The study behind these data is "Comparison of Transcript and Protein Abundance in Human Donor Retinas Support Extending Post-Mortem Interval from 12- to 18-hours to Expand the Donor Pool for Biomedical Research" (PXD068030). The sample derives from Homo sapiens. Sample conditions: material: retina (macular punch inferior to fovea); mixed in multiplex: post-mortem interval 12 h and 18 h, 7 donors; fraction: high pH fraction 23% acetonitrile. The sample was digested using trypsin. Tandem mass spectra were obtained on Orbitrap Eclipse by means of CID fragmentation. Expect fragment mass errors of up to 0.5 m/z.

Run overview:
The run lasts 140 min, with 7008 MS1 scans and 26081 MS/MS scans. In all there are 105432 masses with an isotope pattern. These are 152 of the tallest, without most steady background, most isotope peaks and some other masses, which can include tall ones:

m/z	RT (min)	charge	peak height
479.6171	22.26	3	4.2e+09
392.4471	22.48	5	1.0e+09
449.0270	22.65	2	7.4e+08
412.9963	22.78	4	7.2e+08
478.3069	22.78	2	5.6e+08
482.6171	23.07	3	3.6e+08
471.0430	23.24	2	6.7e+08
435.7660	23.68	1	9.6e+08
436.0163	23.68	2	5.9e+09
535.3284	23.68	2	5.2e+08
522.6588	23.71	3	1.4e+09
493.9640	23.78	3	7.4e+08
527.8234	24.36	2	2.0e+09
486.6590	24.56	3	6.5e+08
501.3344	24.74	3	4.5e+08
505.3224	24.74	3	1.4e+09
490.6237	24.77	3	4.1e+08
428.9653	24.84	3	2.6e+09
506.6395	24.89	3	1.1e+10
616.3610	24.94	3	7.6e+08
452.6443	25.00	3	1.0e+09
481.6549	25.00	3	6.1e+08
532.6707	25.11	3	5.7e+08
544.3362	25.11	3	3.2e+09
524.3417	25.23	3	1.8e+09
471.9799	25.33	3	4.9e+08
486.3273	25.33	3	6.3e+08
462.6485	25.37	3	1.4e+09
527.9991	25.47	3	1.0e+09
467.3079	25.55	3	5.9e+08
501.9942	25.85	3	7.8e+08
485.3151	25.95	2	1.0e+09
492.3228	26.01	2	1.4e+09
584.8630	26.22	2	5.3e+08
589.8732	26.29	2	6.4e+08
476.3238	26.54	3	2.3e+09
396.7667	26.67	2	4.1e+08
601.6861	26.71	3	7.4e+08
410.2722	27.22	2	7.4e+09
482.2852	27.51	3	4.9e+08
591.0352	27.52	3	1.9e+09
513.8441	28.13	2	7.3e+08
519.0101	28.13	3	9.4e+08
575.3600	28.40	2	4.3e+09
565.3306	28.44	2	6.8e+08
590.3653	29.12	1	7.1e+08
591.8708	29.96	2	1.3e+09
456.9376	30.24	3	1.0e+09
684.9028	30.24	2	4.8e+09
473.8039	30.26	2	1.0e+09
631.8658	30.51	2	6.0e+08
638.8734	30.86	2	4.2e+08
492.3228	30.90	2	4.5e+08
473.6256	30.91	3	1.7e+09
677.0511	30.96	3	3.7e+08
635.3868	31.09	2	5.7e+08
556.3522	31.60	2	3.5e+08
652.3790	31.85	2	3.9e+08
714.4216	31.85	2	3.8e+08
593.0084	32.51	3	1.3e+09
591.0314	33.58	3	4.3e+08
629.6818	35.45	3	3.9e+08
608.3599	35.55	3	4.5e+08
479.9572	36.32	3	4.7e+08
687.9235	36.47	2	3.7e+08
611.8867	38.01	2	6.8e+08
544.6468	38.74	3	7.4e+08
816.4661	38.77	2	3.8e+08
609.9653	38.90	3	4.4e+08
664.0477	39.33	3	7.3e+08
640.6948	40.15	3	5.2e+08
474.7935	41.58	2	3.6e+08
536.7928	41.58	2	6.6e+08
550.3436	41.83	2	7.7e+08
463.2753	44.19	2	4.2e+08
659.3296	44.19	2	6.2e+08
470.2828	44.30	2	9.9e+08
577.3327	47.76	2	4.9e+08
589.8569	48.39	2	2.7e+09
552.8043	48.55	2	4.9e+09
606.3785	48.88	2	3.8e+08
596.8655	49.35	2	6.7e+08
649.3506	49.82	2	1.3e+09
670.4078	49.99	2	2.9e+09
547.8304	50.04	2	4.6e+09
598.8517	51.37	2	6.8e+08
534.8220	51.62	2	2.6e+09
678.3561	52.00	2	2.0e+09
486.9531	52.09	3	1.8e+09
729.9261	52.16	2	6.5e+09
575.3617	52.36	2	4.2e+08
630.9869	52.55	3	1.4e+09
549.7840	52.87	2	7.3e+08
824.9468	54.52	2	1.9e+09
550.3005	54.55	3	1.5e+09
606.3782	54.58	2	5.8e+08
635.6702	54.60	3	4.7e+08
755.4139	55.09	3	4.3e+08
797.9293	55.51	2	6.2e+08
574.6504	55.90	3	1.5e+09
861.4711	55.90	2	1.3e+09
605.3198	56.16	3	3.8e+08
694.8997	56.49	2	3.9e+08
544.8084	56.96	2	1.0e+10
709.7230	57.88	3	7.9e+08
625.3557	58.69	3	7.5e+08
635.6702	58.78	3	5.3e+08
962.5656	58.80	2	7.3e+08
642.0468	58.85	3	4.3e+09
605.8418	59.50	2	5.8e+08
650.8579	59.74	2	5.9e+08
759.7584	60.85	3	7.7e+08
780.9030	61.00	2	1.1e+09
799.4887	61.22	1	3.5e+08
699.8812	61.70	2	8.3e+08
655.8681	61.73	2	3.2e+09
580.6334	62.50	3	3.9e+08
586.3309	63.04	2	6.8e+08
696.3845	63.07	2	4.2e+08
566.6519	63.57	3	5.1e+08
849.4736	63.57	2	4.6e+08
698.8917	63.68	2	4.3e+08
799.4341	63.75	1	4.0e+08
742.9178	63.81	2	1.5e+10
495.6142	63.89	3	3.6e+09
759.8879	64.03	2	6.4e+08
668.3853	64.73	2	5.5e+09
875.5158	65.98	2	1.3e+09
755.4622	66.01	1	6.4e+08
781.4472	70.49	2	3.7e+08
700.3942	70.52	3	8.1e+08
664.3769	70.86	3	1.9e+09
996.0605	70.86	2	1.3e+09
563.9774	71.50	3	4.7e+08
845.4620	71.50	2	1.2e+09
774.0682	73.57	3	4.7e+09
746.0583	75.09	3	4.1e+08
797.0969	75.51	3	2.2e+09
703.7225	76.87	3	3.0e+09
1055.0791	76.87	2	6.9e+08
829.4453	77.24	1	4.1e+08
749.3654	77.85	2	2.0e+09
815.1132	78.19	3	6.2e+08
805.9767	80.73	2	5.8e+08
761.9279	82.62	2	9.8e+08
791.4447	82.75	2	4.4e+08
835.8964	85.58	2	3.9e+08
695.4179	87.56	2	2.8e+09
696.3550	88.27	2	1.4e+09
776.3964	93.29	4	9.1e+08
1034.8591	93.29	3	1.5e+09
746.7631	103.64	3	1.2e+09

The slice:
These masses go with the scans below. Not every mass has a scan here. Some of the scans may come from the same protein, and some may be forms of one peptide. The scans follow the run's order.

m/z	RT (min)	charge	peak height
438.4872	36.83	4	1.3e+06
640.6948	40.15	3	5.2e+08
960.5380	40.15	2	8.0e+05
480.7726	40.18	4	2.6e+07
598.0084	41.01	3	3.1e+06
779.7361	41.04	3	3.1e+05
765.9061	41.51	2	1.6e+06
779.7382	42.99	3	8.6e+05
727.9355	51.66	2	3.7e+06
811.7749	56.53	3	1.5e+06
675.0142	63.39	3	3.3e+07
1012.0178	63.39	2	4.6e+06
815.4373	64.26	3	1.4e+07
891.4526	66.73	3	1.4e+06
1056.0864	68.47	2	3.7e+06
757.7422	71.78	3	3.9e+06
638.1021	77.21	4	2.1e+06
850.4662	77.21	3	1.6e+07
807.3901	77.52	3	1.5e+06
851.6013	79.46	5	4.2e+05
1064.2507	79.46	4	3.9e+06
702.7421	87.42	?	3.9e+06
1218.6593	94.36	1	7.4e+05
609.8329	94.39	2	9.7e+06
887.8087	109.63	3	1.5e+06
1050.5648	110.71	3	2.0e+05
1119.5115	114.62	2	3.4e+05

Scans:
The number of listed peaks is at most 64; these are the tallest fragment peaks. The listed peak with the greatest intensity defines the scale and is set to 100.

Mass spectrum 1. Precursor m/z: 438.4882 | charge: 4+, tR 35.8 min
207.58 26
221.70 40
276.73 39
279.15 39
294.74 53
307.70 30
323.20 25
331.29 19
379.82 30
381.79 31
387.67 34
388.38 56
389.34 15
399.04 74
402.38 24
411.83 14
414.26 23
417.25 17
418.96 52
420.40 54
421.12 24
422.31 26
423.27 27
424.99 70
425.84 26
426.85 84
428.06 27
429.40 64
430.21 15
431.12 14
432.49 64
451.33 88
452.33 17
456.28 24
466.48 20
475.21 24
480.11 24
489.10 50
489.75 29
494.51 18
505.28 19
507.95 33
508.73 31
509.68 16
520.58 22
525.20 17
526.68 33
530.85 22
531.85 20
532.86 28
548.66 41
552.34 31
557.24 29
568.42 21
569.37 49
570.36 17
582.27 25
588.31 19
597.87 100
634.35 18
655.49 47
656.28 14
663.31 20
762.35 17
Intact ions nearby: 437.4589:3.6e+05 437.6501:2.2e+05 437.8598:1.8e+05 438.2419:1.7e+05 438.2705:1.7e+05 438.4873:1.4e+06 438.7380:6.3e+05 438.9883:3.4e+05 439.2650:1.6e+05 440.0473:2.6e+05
Marked peaks: 451.33 -> y1 | 588.31 -> y2 | 456.28 -> y4++ | 569.37 -> y6++ | 597.87 -> y7++ | 399.04 -> y7+++ | 655.49 -> y8++ | 221.70 -> b1++ | 557.24 -> b2 | 279.15 -> b2++ | 307.70 -> b3++ | 489.10 -> b6++ | 582.27 -> b7++ | 414.26 -> a1 | 452.33 -> y1 isotope
Peptide call: (tmtpro)-HN(deam)GPEHWHK(tmtpro)
Estimated probability: 0.99

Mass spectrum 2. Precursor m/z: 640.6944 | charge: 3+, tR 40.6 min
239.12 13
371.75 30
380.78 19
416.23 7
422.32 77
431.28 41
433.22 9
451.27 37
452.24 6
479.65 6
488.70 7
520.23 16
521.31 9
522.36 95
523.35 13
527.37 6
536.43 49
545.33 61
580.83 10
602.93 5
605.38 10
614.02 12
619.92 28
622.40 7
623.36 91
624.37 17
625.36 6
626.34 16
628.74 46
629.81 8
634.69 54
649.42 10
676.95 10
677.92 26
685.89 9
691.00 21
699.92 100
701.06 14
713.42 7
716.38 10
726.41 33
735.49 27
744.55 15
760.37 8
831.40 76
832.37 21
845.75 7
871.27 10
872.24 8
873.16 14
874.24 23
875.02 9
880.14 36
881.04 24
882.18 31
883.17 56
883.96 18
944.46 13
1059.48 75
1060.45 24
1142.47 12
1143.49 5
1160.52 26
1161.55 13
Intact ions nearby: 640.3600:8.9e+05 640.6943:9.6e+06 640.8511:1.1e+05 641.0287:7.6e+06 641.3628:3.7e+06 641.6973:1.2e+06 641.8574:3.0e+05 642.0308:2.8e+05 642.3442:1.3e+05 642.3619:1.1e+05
Marked peaks: 451.27 -> y1 | 522.36 -> y2 | 623.36 -> y3 | 760.37 -> y4 | 380.78 -> y4++ | 431.28 -> y5++ | 488.70 -> y6++ | 545.33 -> y7++ | 602.93 -> y8++ | 744.55 -> y11++ | 433.22 -> b1 | 520.23 -> b2 | 716.38 -> b4 | 831.40 -> b5 | 416.23 -> b5++ | 944.46 -> b6 | 1059.48 -> b7 | 1160.52 -> b8 | 580.83 -> b8++ | 649.42 -> b9++ | 699.92 -> b10++ | 605.38 -> y3-H2O | 479.65 -> y6-H2O++ | 691.00 -> b10-H2O++ | 726.41 -> b11-H2O++ | 735.49 -> b11++ or y11-H2O++ | 634.69 -> prec-H2O+++ | 452.24 -> y1 isotope | 523.35 -> y2 isotope | 624.37 -> y3 isotope | 832.37 -> b5 isotope | 1060.45 -> b7 isotope | 1161.55 -> b8 isotope
Peptide call: (tmtpro)-QSPVDIDTHTAK(tmtpro)
Estimated probability: 0.99

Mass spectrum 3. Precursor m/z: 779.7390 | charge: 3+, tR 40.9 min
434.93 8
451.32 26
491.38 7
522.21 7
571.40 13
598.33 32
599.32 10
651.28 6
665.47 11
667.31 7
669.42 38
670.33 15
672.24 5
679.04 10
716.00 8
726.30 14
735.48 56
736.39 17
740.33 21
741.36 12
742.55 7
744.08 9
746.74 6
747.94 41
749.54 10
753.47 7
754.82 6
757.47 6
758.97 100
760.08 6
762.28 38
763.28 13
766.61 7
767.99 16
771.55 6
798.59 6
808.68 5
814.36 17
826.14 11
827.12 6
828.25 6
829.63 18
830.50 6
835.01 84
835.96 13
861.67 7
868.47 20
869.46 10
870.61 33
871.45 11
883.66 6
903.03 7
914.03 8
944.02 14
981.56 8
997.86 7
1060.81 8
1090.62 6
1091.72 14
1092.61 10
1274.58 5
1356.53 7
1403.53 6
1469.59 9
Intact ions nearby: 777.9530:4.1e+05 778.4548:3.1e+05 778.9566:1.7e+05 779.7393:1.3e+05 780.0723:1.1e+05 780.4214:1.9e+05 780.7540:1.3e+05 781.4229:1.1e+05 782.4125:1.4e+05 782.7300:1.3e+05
Marked peaks: 451.32 -> y1 | 598.33 -> y2 | 669.42 -> y3 | 740.33 -> y4 | 868.47 -> y5 | 434.93 -> y5++ | 981.56 -> y6 | 491.38 -> y6++ | 667.31 -> b3 | 571.40 -> b8++ | 1356.53 -> b10 | 679.04 -> b10++ | 1469.59 -> b11 | 735.48 -> b11++ | 835.01 -> b13++ | 870.61 -> b14++ | 651.28 -> y3-H2O | 747.94 -> y11-H2O++ | 726.30 -> b11-H2O++ | 826.14 -> b13-H2O++ | 944.02 -> b15++ or y15-H2O++ | 599.32 -> y2 isotope | 670.33 -> y3 isotope | 741.36 -> y4 isotope | 869.46 -> y5 isotope
Peptide call: (tmtpro)-QAYTGNN(deam)SSQIQAAM(ox)K(tmtpro)
Estimated probability: 0.50
Not ruled out: (tmtpro)-QAYTGN(deam)NSSQIQAAM(ox)K(tmtpro), probability 0.45

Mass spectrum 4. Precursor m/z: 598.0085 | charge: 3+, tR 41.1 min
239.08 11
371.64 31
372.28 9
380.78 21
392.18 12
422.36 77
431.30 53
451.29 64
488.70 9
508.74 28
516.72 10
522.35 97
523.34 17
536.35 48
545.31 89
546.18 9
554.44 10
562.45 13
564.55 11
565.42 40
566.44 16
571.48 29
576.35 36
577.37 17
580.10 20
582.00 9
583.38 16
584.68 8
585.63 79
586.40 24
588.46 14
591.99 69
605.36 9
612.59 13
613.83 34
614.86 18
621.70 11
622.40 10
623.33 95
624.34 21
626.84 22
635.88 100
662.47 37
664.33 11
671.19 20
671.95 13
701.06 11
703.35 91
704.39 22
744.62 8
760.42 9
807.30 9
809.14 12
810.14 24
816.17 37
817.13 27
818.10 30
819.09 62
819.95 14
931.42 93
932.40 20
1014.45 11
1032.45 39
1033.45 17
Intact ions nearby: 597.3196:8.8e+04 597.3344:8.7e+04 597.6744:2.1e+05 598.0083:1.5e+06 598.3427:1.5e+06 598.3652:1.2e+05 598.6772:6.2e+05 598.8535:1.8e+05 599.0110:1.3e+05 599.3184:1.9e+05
Against scan 2, this peptide measures about 128.06 Da lighter. Recurring here: that scan's y1, y2, y3, y4, y4++, y5++, y6++ and y7++. Shifted by that mass, divided by the ion's charge: scan 2's b2 to 392.18 (b1 here), b5 to 703.35 (b4 here), b7 to 931.42 (b6 here), b8 to 1032.45 (b7 here), b8++ to 516.72 (b7++ here).
Marked peaks: 451.29 -> y1 | 522.35 -> y2 | 623.33 -> y3 | 760.42 -> y4 | 380.78 -> y4++ | 431.30 -> y5++ | 488.70 -> y6++ | 545.31 -> y7++ | 701.06 -> y10++ | 392.18 -> b1 | 703.35 -> b4 | 931.42 -> b6 | 1032.45 -> b7 | 516.72 -> b7++ | 585.63 -> b8++ | 635.88 -> b9++ | 605.36 -> y3-H2O | 1014.45 -> b7-H2O | 576.35 -> b8-H2O++ | 626.84 -> b9-H2O++ | 662.47 -> b10-H2O++ | 591.99 -> prec-H2O+++ | 523.34 -> y2 isotope | 624.34 -> y3 isotope | 704.39 -> b4 isotope | 932.40 -> b6 isotope | 1033.45 -> b7 isotope
Peptide call: (tmtpro)-SPVDIDTHTAK(tmtpro)
Estimated probability: 0.99

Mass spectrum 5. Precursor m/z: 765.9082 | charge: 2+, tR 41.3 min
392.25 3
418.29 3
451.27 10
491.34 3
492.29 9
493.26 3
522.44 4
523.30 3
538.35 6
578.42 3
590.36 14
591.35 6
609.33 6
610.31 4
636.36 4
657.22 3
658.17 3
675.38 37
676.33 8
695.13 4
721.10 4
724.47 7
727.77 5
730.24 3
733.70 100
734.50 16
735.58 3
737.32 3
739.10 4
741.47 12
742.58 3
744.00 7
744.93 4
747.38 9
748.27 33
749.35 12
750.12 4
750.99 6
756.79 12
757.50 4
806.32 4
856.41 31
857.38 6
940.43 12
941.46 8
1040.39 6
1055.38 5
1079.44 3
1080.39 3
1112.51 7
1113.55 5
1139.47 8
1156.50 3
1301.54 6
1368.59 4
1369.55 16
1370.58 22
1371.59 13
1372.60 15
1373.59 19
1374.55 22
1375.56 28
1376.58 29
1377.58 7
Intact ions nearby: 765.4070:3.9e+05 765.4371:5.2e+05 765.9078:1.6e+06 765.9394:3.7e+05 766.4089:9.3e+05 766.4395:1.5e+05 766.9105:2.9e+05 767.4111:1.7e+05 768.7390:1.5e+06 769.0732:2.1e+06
Marked peaks: 675.38 -> y6 | 1040.39 -> y9 | 392.25 -> b1 | 491.34 -> b2 | 578.42 -> b3 | 741.47 -> b4 | 856.41 -> b5 | 1055.38 -> b7 | 1156.50 -> b8 | 756.79 -> prec-H2O++ | 676.33 -> y6 isotope | 742.58 -> b4 isotope | 857.38 -> b5 isotope
Peptide call: (tmtpro)-SVSYDQATSLR
Estimated probability: 0.99

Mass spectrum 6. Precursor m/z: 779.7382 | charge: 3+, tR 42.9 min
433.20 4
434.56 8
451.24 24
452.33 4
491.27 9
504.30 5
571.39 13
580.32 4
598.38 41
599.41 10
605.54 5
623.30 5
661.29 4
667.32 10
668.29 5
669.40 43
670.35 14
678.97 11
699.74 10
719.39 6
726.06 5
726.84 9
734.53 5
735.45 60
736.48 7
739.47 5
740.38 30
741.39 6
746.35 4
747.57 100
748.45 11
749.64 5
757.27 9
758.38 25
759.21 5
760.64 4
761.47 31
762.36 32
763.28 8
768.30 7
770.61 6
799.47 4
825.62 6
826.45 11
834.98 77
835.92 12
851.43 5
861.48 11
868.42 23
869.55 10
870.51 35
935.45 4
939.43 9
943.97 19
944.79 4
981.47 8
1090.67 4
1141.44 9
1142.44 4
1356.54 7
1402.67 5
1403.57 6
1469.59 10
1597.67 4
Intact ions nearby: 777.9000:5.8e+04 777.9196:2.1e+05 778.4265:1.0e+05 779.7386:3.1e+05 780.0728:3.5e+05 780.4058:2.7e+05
Marked peaks: 451.24 -> y1 | 598.38 -> y2 | 669.40 -> y3 | 740.38 -> y4 | 868.42 -> y5 | 981.47 -> y6 | 491.27 -> y6++ | 699.74 -> y10++ | 757.27 -> y11++ | 433.20 -> b1 | 504.30 -> b2 | 667.32 -> b3 | 768.30 -> b4 | 939.43 -> b6 | 1141.44 -> b8 | 571.39 -> b8++ | 1356.54 -> b10 | 678.97 -> b10++ | 1469.59 -> b11 | 735.45 -> b11++ | 1597.67 -> b12 | 799.47 -> b12++ | 834.98 -> b13++ | 870.51 -> b14++ | 580.32 -> y2-H2O | 851.43 -> y5-NH3 | 861.48 -> b14-H2O++ | 726.84 -> b11-H2O++ or b11-NH3++ | 943.97 -> b15++ or y15-H2O++ | 452.33 -> y1 isotope | 599.41 -> y2 isotope | 668.29 -> b3 isotope | 670.35 -> y3 isotope | 741.39 -> y4 isotope | 869.55 -> y5 isotope | 1142.44 -> b8 isotope
Peptide call: (tmtpro)-QAYTGNN(deam)SSQIQAAM(ox)K(tmtpro)
Estimated probability: 0.80
Not ruled out: (tmtpro)-QAYTGN(deam)NSSQIQAAM(ox)K(tmtpro), probability 0.10

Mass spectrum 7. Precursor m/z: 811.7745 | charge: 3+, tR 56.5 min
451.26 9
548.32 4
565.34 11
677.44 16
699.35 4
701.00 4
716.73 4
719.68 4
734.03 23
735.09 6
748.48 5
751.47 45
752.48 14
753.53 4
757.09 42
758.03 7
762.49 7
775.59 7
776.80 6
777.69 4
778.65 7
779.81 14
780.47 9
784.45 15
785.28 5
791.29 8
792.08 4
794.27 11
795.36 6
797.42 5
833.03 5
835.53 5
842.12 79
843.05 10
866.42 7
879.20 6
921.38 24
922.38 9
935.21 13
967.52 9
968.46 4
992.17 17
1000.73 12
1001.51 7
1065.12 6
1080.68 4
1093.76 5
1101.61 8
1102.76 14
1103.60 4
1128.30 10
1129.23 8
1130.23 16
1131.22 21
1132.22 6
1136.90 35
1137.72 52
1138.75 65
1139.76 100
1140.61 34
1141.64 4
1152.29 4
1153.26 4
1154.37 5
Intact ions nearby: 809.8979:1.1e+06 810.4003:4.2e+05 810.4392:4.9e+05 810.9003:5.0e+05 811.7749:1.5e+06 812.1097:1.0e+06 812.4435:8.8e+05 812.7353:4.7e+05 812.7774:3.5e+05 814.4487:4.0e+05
Marked peaks: 451.26 -> y1 | 565.34 -> y2 | 751.47 -> y3 | 866.42 -> y4 | 967.52 -> y5 | 1080.68 -> y6 | 757.09 -> y7++ | 879.20 -> y9++ | 1000.73 -> y11++ | 921.38 -> b5 | 734.03 -> b7++ | 784.45 -> b8++ | 842.12 -> b9++ | 935.21 -> b10++ | 992.17 -> b11++ | 677.44 -> b3 or b6++ | 752.48 -> y3 isotope | 922.38 -> b5 isotope | 968.46 -> y5 isotope
Peptide call: (tmtpro)-ENEEDK(tmtpro)LTDWNK(tmtpro)
Estimated probability: 0.99

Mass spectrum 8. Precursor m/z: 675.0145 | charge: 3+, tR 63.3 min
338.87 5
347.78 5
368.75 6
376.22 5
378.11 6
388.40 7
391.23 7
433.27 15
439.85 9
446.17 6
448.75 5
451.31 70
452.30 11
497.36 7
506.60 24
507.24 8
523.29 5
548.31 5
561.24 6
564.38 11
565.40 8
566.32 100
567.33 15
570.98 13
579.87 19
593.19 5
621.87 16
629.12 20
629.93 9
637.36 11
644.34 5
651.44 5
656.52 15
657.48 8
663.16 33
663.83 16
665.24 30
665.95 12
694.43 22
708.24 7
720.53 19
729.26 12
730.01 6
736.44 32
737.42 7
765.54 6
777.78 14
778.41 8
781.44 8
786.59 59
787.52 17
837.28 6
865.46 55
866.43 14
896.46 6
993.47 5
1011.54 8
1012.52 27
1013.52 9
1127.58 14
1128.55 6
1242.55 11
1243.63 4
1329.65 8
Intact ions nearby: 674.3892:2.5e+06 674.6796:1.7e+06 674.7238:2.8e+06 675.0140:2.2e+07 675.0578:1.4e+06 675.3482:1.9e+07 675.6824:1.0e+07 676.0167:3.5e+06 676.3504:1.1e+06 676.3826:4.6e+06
Marked peaks: 451.31 -> y1 | 566.32 -> y2 | 694.43 -> y3 | 347.78 -> y3++ | 781.44 -> y4 | 391.23 -> y4++ | 896.46 -> y5 | 448.75 -> y5++ | 1011.54 -> y6 | 579.87 -> y7++ | 644.34 -> y8++ | 376.22 -> b1 | 523.29 -> b2 | 637.36 -> b3 | 736.44 -> b4 | 865.46 -> b5 | 1012.52 -> b6 | 1127.58 -> b7 | 564.38 -> b7++ | 1242.55 -> b8 | 621.87 -> b8++ | 1329.65 -> b9 | 665.24 -> b9++ | 729.26 -> b10++ | 786.59 -> b11++ | 548.31 -> y2-H2O | 993.47 -> y6-H2O | 497.36 -> y6-H2O++ | 570.98 -> y7-H2O++ | 656.52 -> b9-H2O++ | 720.53 -> b10-H2O++ | 777.78 -> b11-H2O++ | 433.27 -> y1-H2O or b5++ | 506.60 -> y6++ or b6++ | 452.30 -> y1 isotope | 567.33 -> y2 isotope | 737.42 -> b4 isotope | 866.43 -> b5 isotope | 1013.52 -> b6 isotope | 1128.55 -> b7 isotope | 1243.63 -> b8 isotope
Peptide call: (tmtpro)-AFNVEFDDSQDK(tmtpro)
Estimated probability: 0.99

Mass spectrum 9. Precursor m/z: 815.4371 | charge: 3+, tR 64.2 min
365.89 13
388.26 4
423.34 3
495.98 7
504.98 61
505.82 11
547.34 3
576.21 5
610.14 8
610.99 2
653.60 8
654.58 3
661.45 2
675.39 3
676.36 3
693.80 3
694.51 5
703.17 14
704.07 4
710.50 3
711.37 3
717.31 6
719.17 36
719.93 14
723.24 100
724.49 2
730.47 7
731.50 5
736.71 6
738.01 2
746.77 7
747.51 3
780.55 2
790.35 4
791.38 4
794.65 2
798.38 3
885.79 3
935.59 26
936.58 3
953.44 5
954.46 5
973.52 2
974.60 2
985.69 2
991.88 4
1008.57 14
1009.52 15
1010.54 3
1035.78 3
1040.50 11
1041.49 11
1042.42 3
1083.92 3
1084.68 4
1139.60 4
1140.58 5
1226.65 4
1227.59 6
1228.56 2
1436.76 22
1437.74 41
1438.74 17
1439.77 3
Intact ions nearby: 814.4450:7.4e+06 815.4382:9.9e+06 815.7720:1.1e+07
Marked peaks: 547.34 -> y5 | 675.39 -> y6 | 790.35 -> y7 | 953.44 -> y8 | 1040.50 -> y9 | 1139.60 -> y10 | 1226.65 -> y11 | 1436.76 -> y13 | 719.17 -> y13++ | 723.24 -> y17+++ | 576.21 -> b5 | 1008.57 -> b6 | 504.98 -> b6++ | 653.60 -> b9++ | 703.17 -> b10++
Peptide call: YDPSLK(tmtpro)PLSVSYDQATSLR
Estimated probability: 0.99

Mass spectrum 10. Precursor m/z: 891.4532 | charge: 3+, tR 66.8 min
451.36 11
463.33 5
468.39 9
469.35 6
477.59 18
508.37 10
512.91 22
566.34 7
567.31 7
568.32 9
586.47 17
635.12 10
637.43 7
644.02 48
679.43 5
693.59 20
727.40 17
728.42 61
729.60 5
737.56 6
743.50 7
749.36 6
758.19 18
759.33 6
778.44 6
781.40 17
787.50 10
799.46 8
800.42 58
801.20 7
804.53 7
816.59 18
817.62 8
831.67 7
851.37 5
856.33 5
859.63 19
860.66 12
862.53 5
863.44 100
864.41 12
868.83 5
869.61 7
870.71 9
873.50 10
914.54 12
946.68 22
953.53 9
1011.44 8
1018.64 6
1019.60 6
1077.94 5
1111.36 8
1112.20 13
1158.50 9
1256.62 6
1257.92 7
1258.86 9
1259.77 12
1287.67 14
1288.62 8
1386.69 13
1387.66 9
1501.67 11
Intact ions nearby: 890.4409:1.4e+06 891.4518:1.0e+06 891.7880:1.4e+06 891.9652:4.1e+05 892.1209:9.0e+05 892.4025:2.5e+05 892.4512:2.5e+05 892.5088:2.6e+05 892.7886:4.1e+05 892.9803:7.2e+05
Against scan 8, the neutral mass is about 649.32 Da heavier. Shared peaks include that scan's y1, y2, y4 and y6. Moved by the same mass, divided by the ion's charge: that scan's b8++ to 946.68 (b14++ here).
Marked peaks: 451.36 -> y1 | 566.34 -> y2 | 781.40 -> y4 | 1011.44 -> y6 | 1158.50 -> y7 | 1287.67 -> y8 | 1386.69 -> y9 | 1501.67 -> y10 | 816.59 -> b5 | 953.53 -> b6 | 477.59 -> b6++ | 512.91 -> b7++ | 586.47 -> b8++ | 644.02 -> b9++ | 693.59 -> b10++ | 758.19 -> b11++ | 831.67 -> b12++ | 946.68 -> b14++ | 799.46 -> b5-NH3 | 817.62 -> b5 isotope | 1288.62 -> y8 isotope | 1387.66 -> y9 isotope
Peptide call: (tmtpro)-ILNNGHAFN(deam)VEFDDSQDK(tmtpro)
Estimated probability: 0.90

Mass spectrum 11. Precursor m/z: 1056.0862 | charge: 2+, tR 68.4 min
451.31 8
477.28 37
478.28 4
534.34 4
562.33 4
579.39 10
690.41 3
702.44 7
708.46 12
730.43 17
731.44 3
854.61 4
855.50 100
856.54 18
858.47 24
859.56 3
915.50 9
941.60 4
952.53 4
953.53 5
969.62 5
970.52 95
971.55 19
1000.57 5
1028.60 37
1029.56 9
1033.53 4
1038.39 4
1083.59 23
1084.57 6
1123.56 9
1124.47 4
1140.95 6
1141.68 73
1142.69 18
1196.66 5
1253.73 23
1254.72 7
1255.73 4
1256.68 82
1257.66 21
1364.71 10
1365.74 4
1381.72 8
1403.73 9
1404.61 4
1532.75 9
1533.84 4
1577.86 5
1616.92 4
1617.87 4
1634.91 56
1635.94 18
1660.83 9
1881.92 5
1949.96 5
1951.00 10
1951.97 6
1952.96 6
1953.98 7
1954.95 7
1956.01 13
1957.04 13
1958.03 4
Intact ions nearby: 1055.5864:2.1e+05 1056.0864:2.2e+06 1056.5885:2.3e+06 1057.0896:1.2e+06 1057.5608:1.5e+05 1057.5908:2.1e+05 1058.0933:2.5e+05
Marked peaks: 451.31 -> y1 | 579.39 -> y2 | 708.46 -> y3 | 855.50 -> y4 | 970.52 -> y5 | 1083.59 -> y6 | 1196.66 -> y7 | 1253.73 -> y8 | 1381.72 -> y9 | 1577.86 -> y11 | 1634.91 -> y12 | 477.28 -> b2 | 534.34 -> b3 | 730.43 -> b5 | 858.47 -> b6 | 915.50 -> b7 | 1028.60 -> b8 | 1141.68 -> b9 | 1256.68 -> b10 | 1403.73 -> b11 | 1532.75 -> b12 | 1660.83 -> b13 | 562.33 -> y2-NH3 | 690.41 -> y3-H2O | 952.53 -> y5-H2O | 953.53 -> y5-NH3 | 1364.71 -> y9-NH3 | 1616.92 -> y12-H2O | 1123.56 -> b9-H2O | 702.44 -> a5 | 1000.57 -> a8 | 478.28 -> b2 isotope | 731.44 -> b5 isotope | 856.54 -> y4 isotope | 859.56 -> b6 isotope | 971.55 -> y5 isotope | 1029.56 -> b8 isotope | 1084.57 -> y6 isotope | 1124.47 -> b9-H2O isotope | 1142.69 -> b9 isotope | 1254.72 -> y8 isotope | 1257.66 -> b10 isotope | 1365.74 -> y9-NH3 isotope | 1404.61 -> b11 isotope | 1533.84 -> b12 isotope | 1635.94 -> y12 isotope
Peptide call: (tmtpro)-GDGPVQGIIN(deam)FEQK(tmtpro)
Estimated probability: 0.98

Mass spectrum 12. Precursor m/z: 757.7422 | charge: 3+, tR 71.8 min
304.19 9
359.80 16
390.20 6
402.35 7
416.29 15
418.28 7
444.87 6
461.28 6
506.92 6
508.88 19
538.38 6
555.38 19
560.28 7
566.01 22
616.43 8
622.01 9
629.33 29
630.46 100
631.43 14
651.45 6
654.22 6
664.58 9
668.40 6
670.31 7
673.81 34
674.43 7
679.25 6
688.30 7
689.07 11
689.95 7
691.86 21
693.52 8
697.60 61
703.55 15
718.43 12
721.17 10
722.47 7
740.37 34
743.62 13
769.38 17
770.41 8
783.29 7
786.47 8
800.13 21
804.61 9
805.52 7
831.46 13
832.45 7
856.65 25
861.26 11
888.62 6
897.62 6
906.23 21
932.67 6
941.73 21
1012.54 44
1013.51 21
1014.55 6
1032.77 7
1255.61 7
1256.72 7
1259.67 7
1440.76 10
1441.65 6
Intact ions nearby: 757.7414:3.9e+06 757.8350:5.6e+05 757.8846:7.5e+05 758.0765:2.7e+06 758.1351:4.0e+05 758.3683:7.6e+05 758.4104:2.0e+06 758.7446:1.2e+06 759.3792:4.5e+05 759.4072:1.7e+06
Marked peaks: 390.20 -> y3 | 461.28 -> y4 | 560.28 -> y5 | 786.47 -> y7 | 1012.54 -> y9 | 506.92 -> y9++ | 1255.61 -> y11 | 1440.76 -> y13 | 721.17 -> y13++ | 418.28 -> b1 | 555.38 -> b2 | 718.43 -> b3 | 359.80 -> b3++ | 831.46 -> b4 | 416.29 -> b4++ | 888.62 -> b5 | 444.87 -> b5++ | 508.88 -> b6++ | 566.01 -> b7++ | 1259.67 -> b8 | 630.46 -> b8++ | 743.62 -> b10++ | 800.13 -> b11++ | 856.65 -> b12++ | 906.23 -> b13++ | 941.73 -> b14++ | 673.81 -> b15+++ | 697.60 -> b16+++ | 932.67 -> b14-H2O++ | 832.45 -> b4 isotope | 1013.51 -> y9 isotope | 1441.65 -> y13 isotope
Peptide call: (tmtpro)-IHYIGQNEPELLVAHAY
Estimated probability: 0.99

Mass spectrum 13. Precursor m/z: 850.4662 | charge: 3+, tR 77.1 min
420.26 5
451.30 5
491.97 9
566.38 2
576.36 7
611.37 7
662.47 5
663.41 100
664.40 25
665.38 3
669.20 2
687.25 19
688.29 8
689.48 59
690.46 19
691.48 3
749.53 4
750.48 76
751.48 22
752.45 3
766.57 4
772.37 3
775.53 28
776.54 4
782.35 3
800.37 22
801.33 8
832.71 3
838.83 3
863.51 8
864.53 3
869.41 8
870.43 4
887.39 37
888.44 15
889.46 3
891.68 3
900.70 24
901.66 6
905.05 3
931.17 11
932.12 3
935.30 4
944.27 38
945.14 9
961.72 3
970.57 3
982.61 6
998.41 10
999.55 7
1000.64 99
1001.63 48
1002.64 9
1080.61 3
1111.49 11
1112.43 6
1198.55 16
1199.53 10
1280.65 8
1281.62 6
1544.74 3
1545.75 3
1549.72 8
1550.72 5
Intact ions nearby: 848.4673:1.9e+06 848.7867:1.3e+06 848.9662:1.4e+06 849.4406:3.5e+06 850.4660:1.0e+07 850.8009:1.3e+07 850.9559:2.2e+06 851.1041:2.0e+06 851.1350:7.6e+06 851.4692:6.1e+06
Marked peaks: 451.30 -> y1 | 566.38 -> y2 | 663.41 -> y3 | 750.48 -> y4 | 863.51 -> y5 | 1549.72 -> y11 | 775.53 -> y11++ | 931.17 -> y14++ | 576.36 -> b3 | 689.48 -> b4 | 887.39 -> b6 | 1000.64 -> b7 | 900.70 -> b14++ | 944.27 -> b15++ | 982.61 -> b7-H2O | 891.68 -> b14-H2O++ | 664.40 -> y3 isotope | 690.46 -> b4 isotope | 751.48 -> y4 isotope | 864.53 -> y5 isotope | 888.44 -> b6 isotope | 1001.63 -> b7 isotope | 1550.72 -> y11 isotope
Peptide call: (tmtpro)-SALLPTIPDTEDEISPDK(tmtpro)
Estimated probability: 0.99

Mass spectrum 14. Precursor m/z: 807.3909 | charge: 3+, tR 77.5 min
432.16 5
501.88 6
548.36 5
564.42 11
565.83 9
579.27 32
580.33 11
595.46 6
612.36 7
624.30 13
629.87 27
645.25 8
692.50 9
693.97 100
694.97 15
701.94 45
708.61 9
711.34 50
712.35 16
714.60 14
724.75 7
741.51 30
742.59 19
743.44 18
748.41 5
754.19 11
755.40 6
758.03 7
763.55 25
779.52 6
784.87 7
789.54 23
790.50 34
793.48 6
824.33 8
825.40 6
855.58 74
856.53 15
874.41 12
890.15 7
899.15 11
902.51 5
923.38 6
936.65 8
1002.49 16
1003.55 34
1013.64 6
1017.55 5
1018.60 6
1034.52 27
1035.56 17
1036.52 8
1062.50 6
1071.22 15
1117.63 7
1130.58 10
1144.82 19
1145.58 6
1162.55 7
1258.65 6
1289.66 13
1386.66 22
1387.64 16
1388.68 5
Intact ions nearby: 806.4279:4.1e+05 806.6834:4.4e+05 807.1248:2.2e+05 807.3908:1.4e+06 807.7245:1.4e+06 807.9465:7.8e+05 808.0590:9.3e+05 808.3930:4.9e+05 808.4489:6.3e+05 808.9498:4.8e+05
Marked peaks: 624.30 -> y5 | 711.34 -> y6 | 824.33 -> y7 | 1034.52 -> y9 | 1162.55 -> y10 | 874.41 -> b5 | 1002.49 -> b6 | 1130.58 -> b7 | 565.83 -> b7++ | 1258.65 -> b8 | 629.87 -> b8++ | 1386.66 -> b9 | 693.97 -> b9++ | 855.58 -> b12++ | 899.15 -> b13++ | 1013.64 -> b15++ | 1071.22 -> b16++ | 1144.82 -> b17++ | 1017.55 -> y9-NH3 | 890.15 -> b13-H2O++ | 712.35 -> y6 isotope | 1035.56 -> y9 isotope | 1387.64 -> b9 isotope
Peptide call: (tmtpro)-GSMYMQQQQPLLSTQDFN
Estimated probability: 0.99

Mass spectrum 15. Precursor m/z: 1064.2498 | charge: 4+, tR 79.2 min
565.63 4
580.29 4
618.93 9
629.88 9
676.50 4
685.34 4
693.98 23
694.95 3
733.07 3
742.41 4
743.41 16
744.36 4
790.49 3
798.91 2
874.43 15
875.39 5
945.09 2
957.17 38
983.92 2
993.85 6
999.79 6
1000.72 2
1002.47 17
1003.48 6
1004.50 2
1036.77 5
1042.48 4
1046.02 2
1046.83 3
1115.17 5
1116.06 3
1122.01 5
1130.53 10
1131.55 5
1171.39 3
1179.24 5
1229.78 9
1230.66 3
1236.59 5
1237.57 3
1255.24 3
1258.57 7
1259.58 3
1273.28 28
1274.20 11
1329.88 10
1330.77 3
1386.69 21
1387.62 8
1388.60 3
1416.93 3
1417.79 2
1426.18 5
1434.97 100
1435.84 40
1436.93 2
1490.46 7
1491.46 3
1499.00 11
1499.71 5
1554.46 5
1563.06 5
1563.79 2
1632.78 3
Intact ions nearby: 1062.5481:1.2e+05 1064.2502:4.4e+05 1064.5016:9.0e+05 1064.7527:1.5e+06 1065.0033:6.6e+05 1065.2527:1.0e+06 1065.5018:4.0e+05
Against scan 14, the neutral mass is about 1833.82 Da heavier. The peaks in common include scan 14's b5, b6, b7, b8, b8++, b9 and b9++.
Marked peaks: 1236.59 -> y10 | 618.93 -> y10++ | 983.92 -> y17++ | 1115.17 -> y19++ | 1179.24 -> y20++ | 1229.78 -> y21++ | 1273.28 -> y22++ | 1329.88 -> y23++ | 1434.97 -> y25++ | 957.17 -> y25+++ | 1499.00 -> y26++ | 580.29 -> b3 | 743.41 -> b4 | 874.43 -> b5 | 1002.47 -> b6 | 1130.53 -> b7 | 1258.57 -> b8 | 629.88 -> b8++ | 1386.69 -> b9 | 693.98 -> b9++ | 1632.78 -> y14-H2O | 744.36 -> b4 isotope | 875.39 -> b5 isotope | 1003.48 -> b6 isotope | 1131.55 -> b7 isotope | 1237.57 -> y10 isotope | 1259.58 -> b8 isotope | 1387.62 -> b9 isotope
Peptide call: (tmtpro)-GSMYMQQQQPLLSTQDFNMAADIDPQNADVYHHR
Estimated probability: 0.99

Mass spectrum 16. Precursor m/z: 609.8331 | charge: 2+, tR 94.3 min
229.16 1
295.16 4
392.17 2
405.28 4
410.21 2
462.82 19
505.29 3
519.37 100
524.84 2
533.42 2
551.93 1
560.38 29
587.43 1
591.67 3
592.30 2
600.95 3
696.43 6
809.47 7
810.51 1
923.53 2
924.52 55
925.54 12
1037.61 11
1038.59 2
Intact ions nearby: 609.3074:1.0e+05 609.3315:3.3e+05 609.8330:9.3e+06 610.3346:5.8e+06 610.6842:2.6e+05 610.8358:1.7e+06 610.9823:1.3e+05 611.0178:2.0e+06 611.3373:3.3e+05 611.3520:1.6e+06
Marked peaks: 295.16 -> y2 | 410.21 -> y3 | 533.42 -> b2 | 696.43 -> b3 | 809.47 -> b4 | 924.52 -> b5 | 1037.61 -> b6 | 392.17 -> y3-H2O | 600.95 -> prec-H2O++ | 810.51 -> b4 isotope | 925.54 -> b5 isotope | 1038.59 -> b6 isotope
Peptide call: (tmtpro)-LDYLDLY
Estimated probability: 0.99

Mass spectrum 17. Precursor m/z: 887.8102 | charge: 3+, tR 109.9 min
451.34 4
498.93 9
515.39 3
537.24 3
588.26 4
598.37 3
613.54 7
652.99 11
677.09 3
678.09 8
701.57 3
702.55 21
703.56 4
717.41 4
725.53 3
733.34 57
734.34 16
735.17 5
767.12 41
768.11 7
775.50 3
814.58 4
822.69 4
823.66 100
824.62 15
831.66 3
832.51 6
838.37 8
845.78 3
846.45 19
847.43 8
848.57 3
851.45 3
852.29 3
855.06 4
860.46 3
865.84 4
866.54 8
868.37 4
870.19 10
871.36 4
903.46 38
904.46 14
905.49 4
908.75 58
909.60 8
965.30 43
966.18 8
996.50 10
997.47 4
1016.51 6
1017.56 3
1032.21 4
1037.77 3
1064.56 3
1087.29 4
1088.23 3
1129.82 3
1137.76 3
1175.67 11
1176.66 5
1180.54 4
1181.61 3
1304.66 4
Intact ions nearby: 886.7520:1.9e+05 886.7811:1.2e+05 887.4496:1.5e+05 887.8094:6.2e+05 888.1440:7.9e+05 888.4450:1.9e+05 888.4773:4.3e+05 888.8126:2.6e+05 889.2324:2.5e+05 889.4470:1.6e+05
Marked peaks: 537.24 -> y4 | 733.34 -> y6 | 846.45 -> y7 | 903.46 -> y8 | 1016.51 -> y9 | 717.41 -> b4 | 832.51 -> b5 | 1175.67 -> b8 | 1304.66 -> b9 | 652.99 -> b9++ | 702.55 -> b10++ | 767.12 -> b11++ | 823.66 -> b12++ | 908.75 -> b14++ | 965.30 -> b15++ | 734.34 -> y6 isotope | 847.43 -> y7 isotope | 904.46 -> y8 isotope | 1017.56 -> y9 isotope | 1176.66 -> b8 isotope
Peptide call: (tmtpro)-GEIIDPFVEVEIIGLPVDC(cam)SR
Estimated probability: 0.99

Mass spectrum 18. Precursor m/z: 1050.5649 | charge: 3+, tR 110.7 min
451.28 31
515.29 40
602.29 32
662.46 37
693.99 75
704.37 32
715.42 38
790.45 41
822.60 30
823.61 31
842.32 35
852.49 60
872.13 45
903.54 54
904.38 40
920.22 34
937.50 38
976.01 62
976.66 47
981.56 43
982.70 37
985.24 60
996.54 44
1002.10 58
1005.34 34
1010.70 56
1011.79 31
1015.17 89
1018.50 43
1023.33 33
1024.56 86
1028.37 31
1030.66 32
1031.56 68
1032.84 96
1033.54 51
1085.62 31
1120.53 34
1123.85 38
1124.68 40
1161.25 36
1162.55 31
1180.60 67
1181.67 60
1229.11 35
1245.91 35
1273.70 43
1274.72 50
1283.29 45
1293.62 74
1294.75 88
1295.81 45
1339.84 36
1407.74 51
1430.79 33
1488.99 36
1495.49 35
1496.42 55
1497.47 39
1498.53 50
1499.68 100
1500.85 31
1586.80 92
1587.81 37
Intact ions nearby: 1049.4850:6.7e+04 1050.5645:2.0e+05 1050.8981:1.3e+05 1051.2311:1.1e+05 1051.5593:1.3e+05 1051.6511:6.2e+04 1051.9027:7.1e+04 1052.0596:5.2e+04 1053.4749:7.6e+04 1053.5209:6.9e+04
Marked peaks: 715.42 -> y6 | 852.49 -> y7 | 981.56 -> y8 | 1180.60 -> y10 | 1293.62 -> y11 | 704.37 -> y12++ | 662.46 -> b3 | 790.45 -> b4 | 903.54 -> b5 | 1273.70 -> b9 | 1031.56 -> b6 or y18++ | 904.38 -> b5 isotope | 1181.67 -> y10 isotope
Peptide call: (tmtpro)-LEDQLQGGQLEEVILQAEHELNLAR
Estimated probability: 0.90

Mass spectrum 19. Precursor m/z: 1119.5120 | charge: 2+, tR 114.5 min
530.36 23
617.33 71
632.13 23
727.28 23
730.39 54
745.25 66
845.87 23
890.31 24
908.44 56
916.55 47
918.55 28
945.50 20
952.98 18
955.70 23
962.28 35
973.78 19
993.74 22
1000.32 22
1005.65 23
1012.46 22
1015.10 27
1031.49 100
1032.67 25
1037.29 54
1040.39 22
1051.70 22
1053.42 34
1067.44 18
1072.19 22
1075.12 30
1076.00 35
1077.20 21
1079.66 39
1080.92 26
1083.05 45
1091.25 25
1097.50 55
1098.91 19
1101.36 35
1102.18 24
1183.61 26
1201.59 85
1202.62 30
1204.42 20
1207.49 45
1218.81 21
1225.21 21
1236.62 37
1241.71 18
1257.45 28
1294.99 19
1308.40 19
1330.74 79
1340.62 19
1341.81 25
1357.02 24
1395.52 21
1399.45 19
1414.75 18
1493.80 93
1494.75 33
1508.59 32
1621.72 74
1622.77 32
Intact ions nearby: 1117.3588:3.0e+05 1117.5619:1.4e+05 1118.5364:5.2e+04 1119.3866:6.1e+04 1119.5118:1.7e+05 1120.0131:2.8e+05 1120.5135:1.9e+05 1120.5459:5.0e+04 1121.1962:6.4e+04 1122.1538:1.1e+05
Marked peaks: -
Peptide call: no reliable match

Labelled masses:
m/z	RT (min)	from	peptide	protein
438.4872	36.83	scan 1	(tmtpro)-HN(deam)GPEHWHK(tmtpro)	CA2
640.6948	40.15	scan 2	(tmtpro)-QSPVDIDTHTAK(tmtpro)	CA2
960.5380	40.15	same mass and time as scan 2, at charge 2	(tmtpro)-QSPVDIDTHTAK(tmtpro)	CA2
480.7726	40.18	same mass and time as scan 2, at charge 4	(tmtpro)-QSPVDIDTHTAK(tmtpro)	CA2
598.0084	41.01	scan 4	(tmtpro)-SPVDIDTHTAK(tmtpro)	CA2
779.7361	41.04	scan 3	(tmtpro)-QAYTGNN(deam)SSQIQAAM(ox)K(tmtpro) (site uncertain)	TOMM70
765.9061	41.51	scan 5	(tmtpro)-SVSYDQATSLR	CA2
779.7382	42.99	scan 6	(tmtpro)-QAYTGNN(deam)SSQIQAAM(ox)K(tmtpro) (site uncertain)	TOMM70
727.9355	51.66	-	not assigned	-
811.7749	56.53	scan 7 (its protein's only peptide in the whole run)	(tmtpro)-ENEEDK(tmtpro)LTDWNK(tmtpro)	RBM6 (rests on one peptide)
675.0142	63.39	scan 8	(tmtpro)-AFNVEFDDSQDK(tmtpro)	CA2
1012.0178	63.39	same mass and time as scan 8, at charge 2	(tmtpro)-AFNVEFDDSQDK(tmtpro)	CA2
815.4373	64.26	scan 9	YDPSLK(tmtpro)PLSVSYDQATSLR	CA2
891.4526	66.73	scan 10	(tmtpro)-ILNNGHAFN(deam)VEFDDSQDK(tmtpro)	CA2
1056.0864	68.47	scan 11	(tmtpro)-GDGPVQGIIN(deam)FEQK(tmtpro)	SOD1
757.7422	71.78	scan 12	(tmtpro)-IHYIGQNEPELLVAHAY	HMOX2
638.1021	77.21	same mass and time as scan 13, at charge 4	(tmtpro)-SALLPTIPDTEDEISPDK(tmtpro)	CRBN
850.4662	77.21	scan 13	(tmtpro)-SALLPTIPDTEDEISPDK(tmtpro)	CRBN
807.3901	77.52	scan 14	(tmtpro)-GSMYMQQQQPLLSTQDFN	TOMM70
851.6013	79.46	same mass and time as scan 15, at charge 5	(tmtpro)-GSMYMQQQQPLLSTQDFNMAADIDPQNADVYHHR	TOMM70
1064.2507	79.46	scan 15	(tmtpro)-GSMYMQQQQPLLSTQDFNMAADIDPQNADVYHHR	TOMM70
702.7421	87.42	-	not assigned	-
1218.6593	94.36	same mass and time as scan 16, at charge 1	(tmtpro)-LDYLDLY	AKR1B1
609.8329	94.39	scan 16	(tmtpro)-LDYLDLY	AKR1B1
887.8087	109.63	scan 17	(tmtpro)-GEIIDPFVEVEIIGLPVDC(cam)SR	PLCH2
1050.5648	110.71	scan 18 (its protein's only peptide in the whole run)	(tmtpro)-LEDQLQGGQLEEVILQAEHELNLAR	NDUFA5 (rests on one peptide)
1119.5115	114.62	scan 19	not assigned	-

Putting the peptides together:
- Scans 1, 2, 4, 5, 8, 9 and 10: 7 peptides of Carbonic anhydrase 2 (CA2, P00918). These scans cover residues 10-18 and 28-76 of its 260 residues.
- Scans 3, 6, 14 and 15: 3 peptides of Mitochondrial import receptor subunit TOM70 (TOMM70, O94826). These scans cover residues 374-407 and 448-463 of its 608 residues.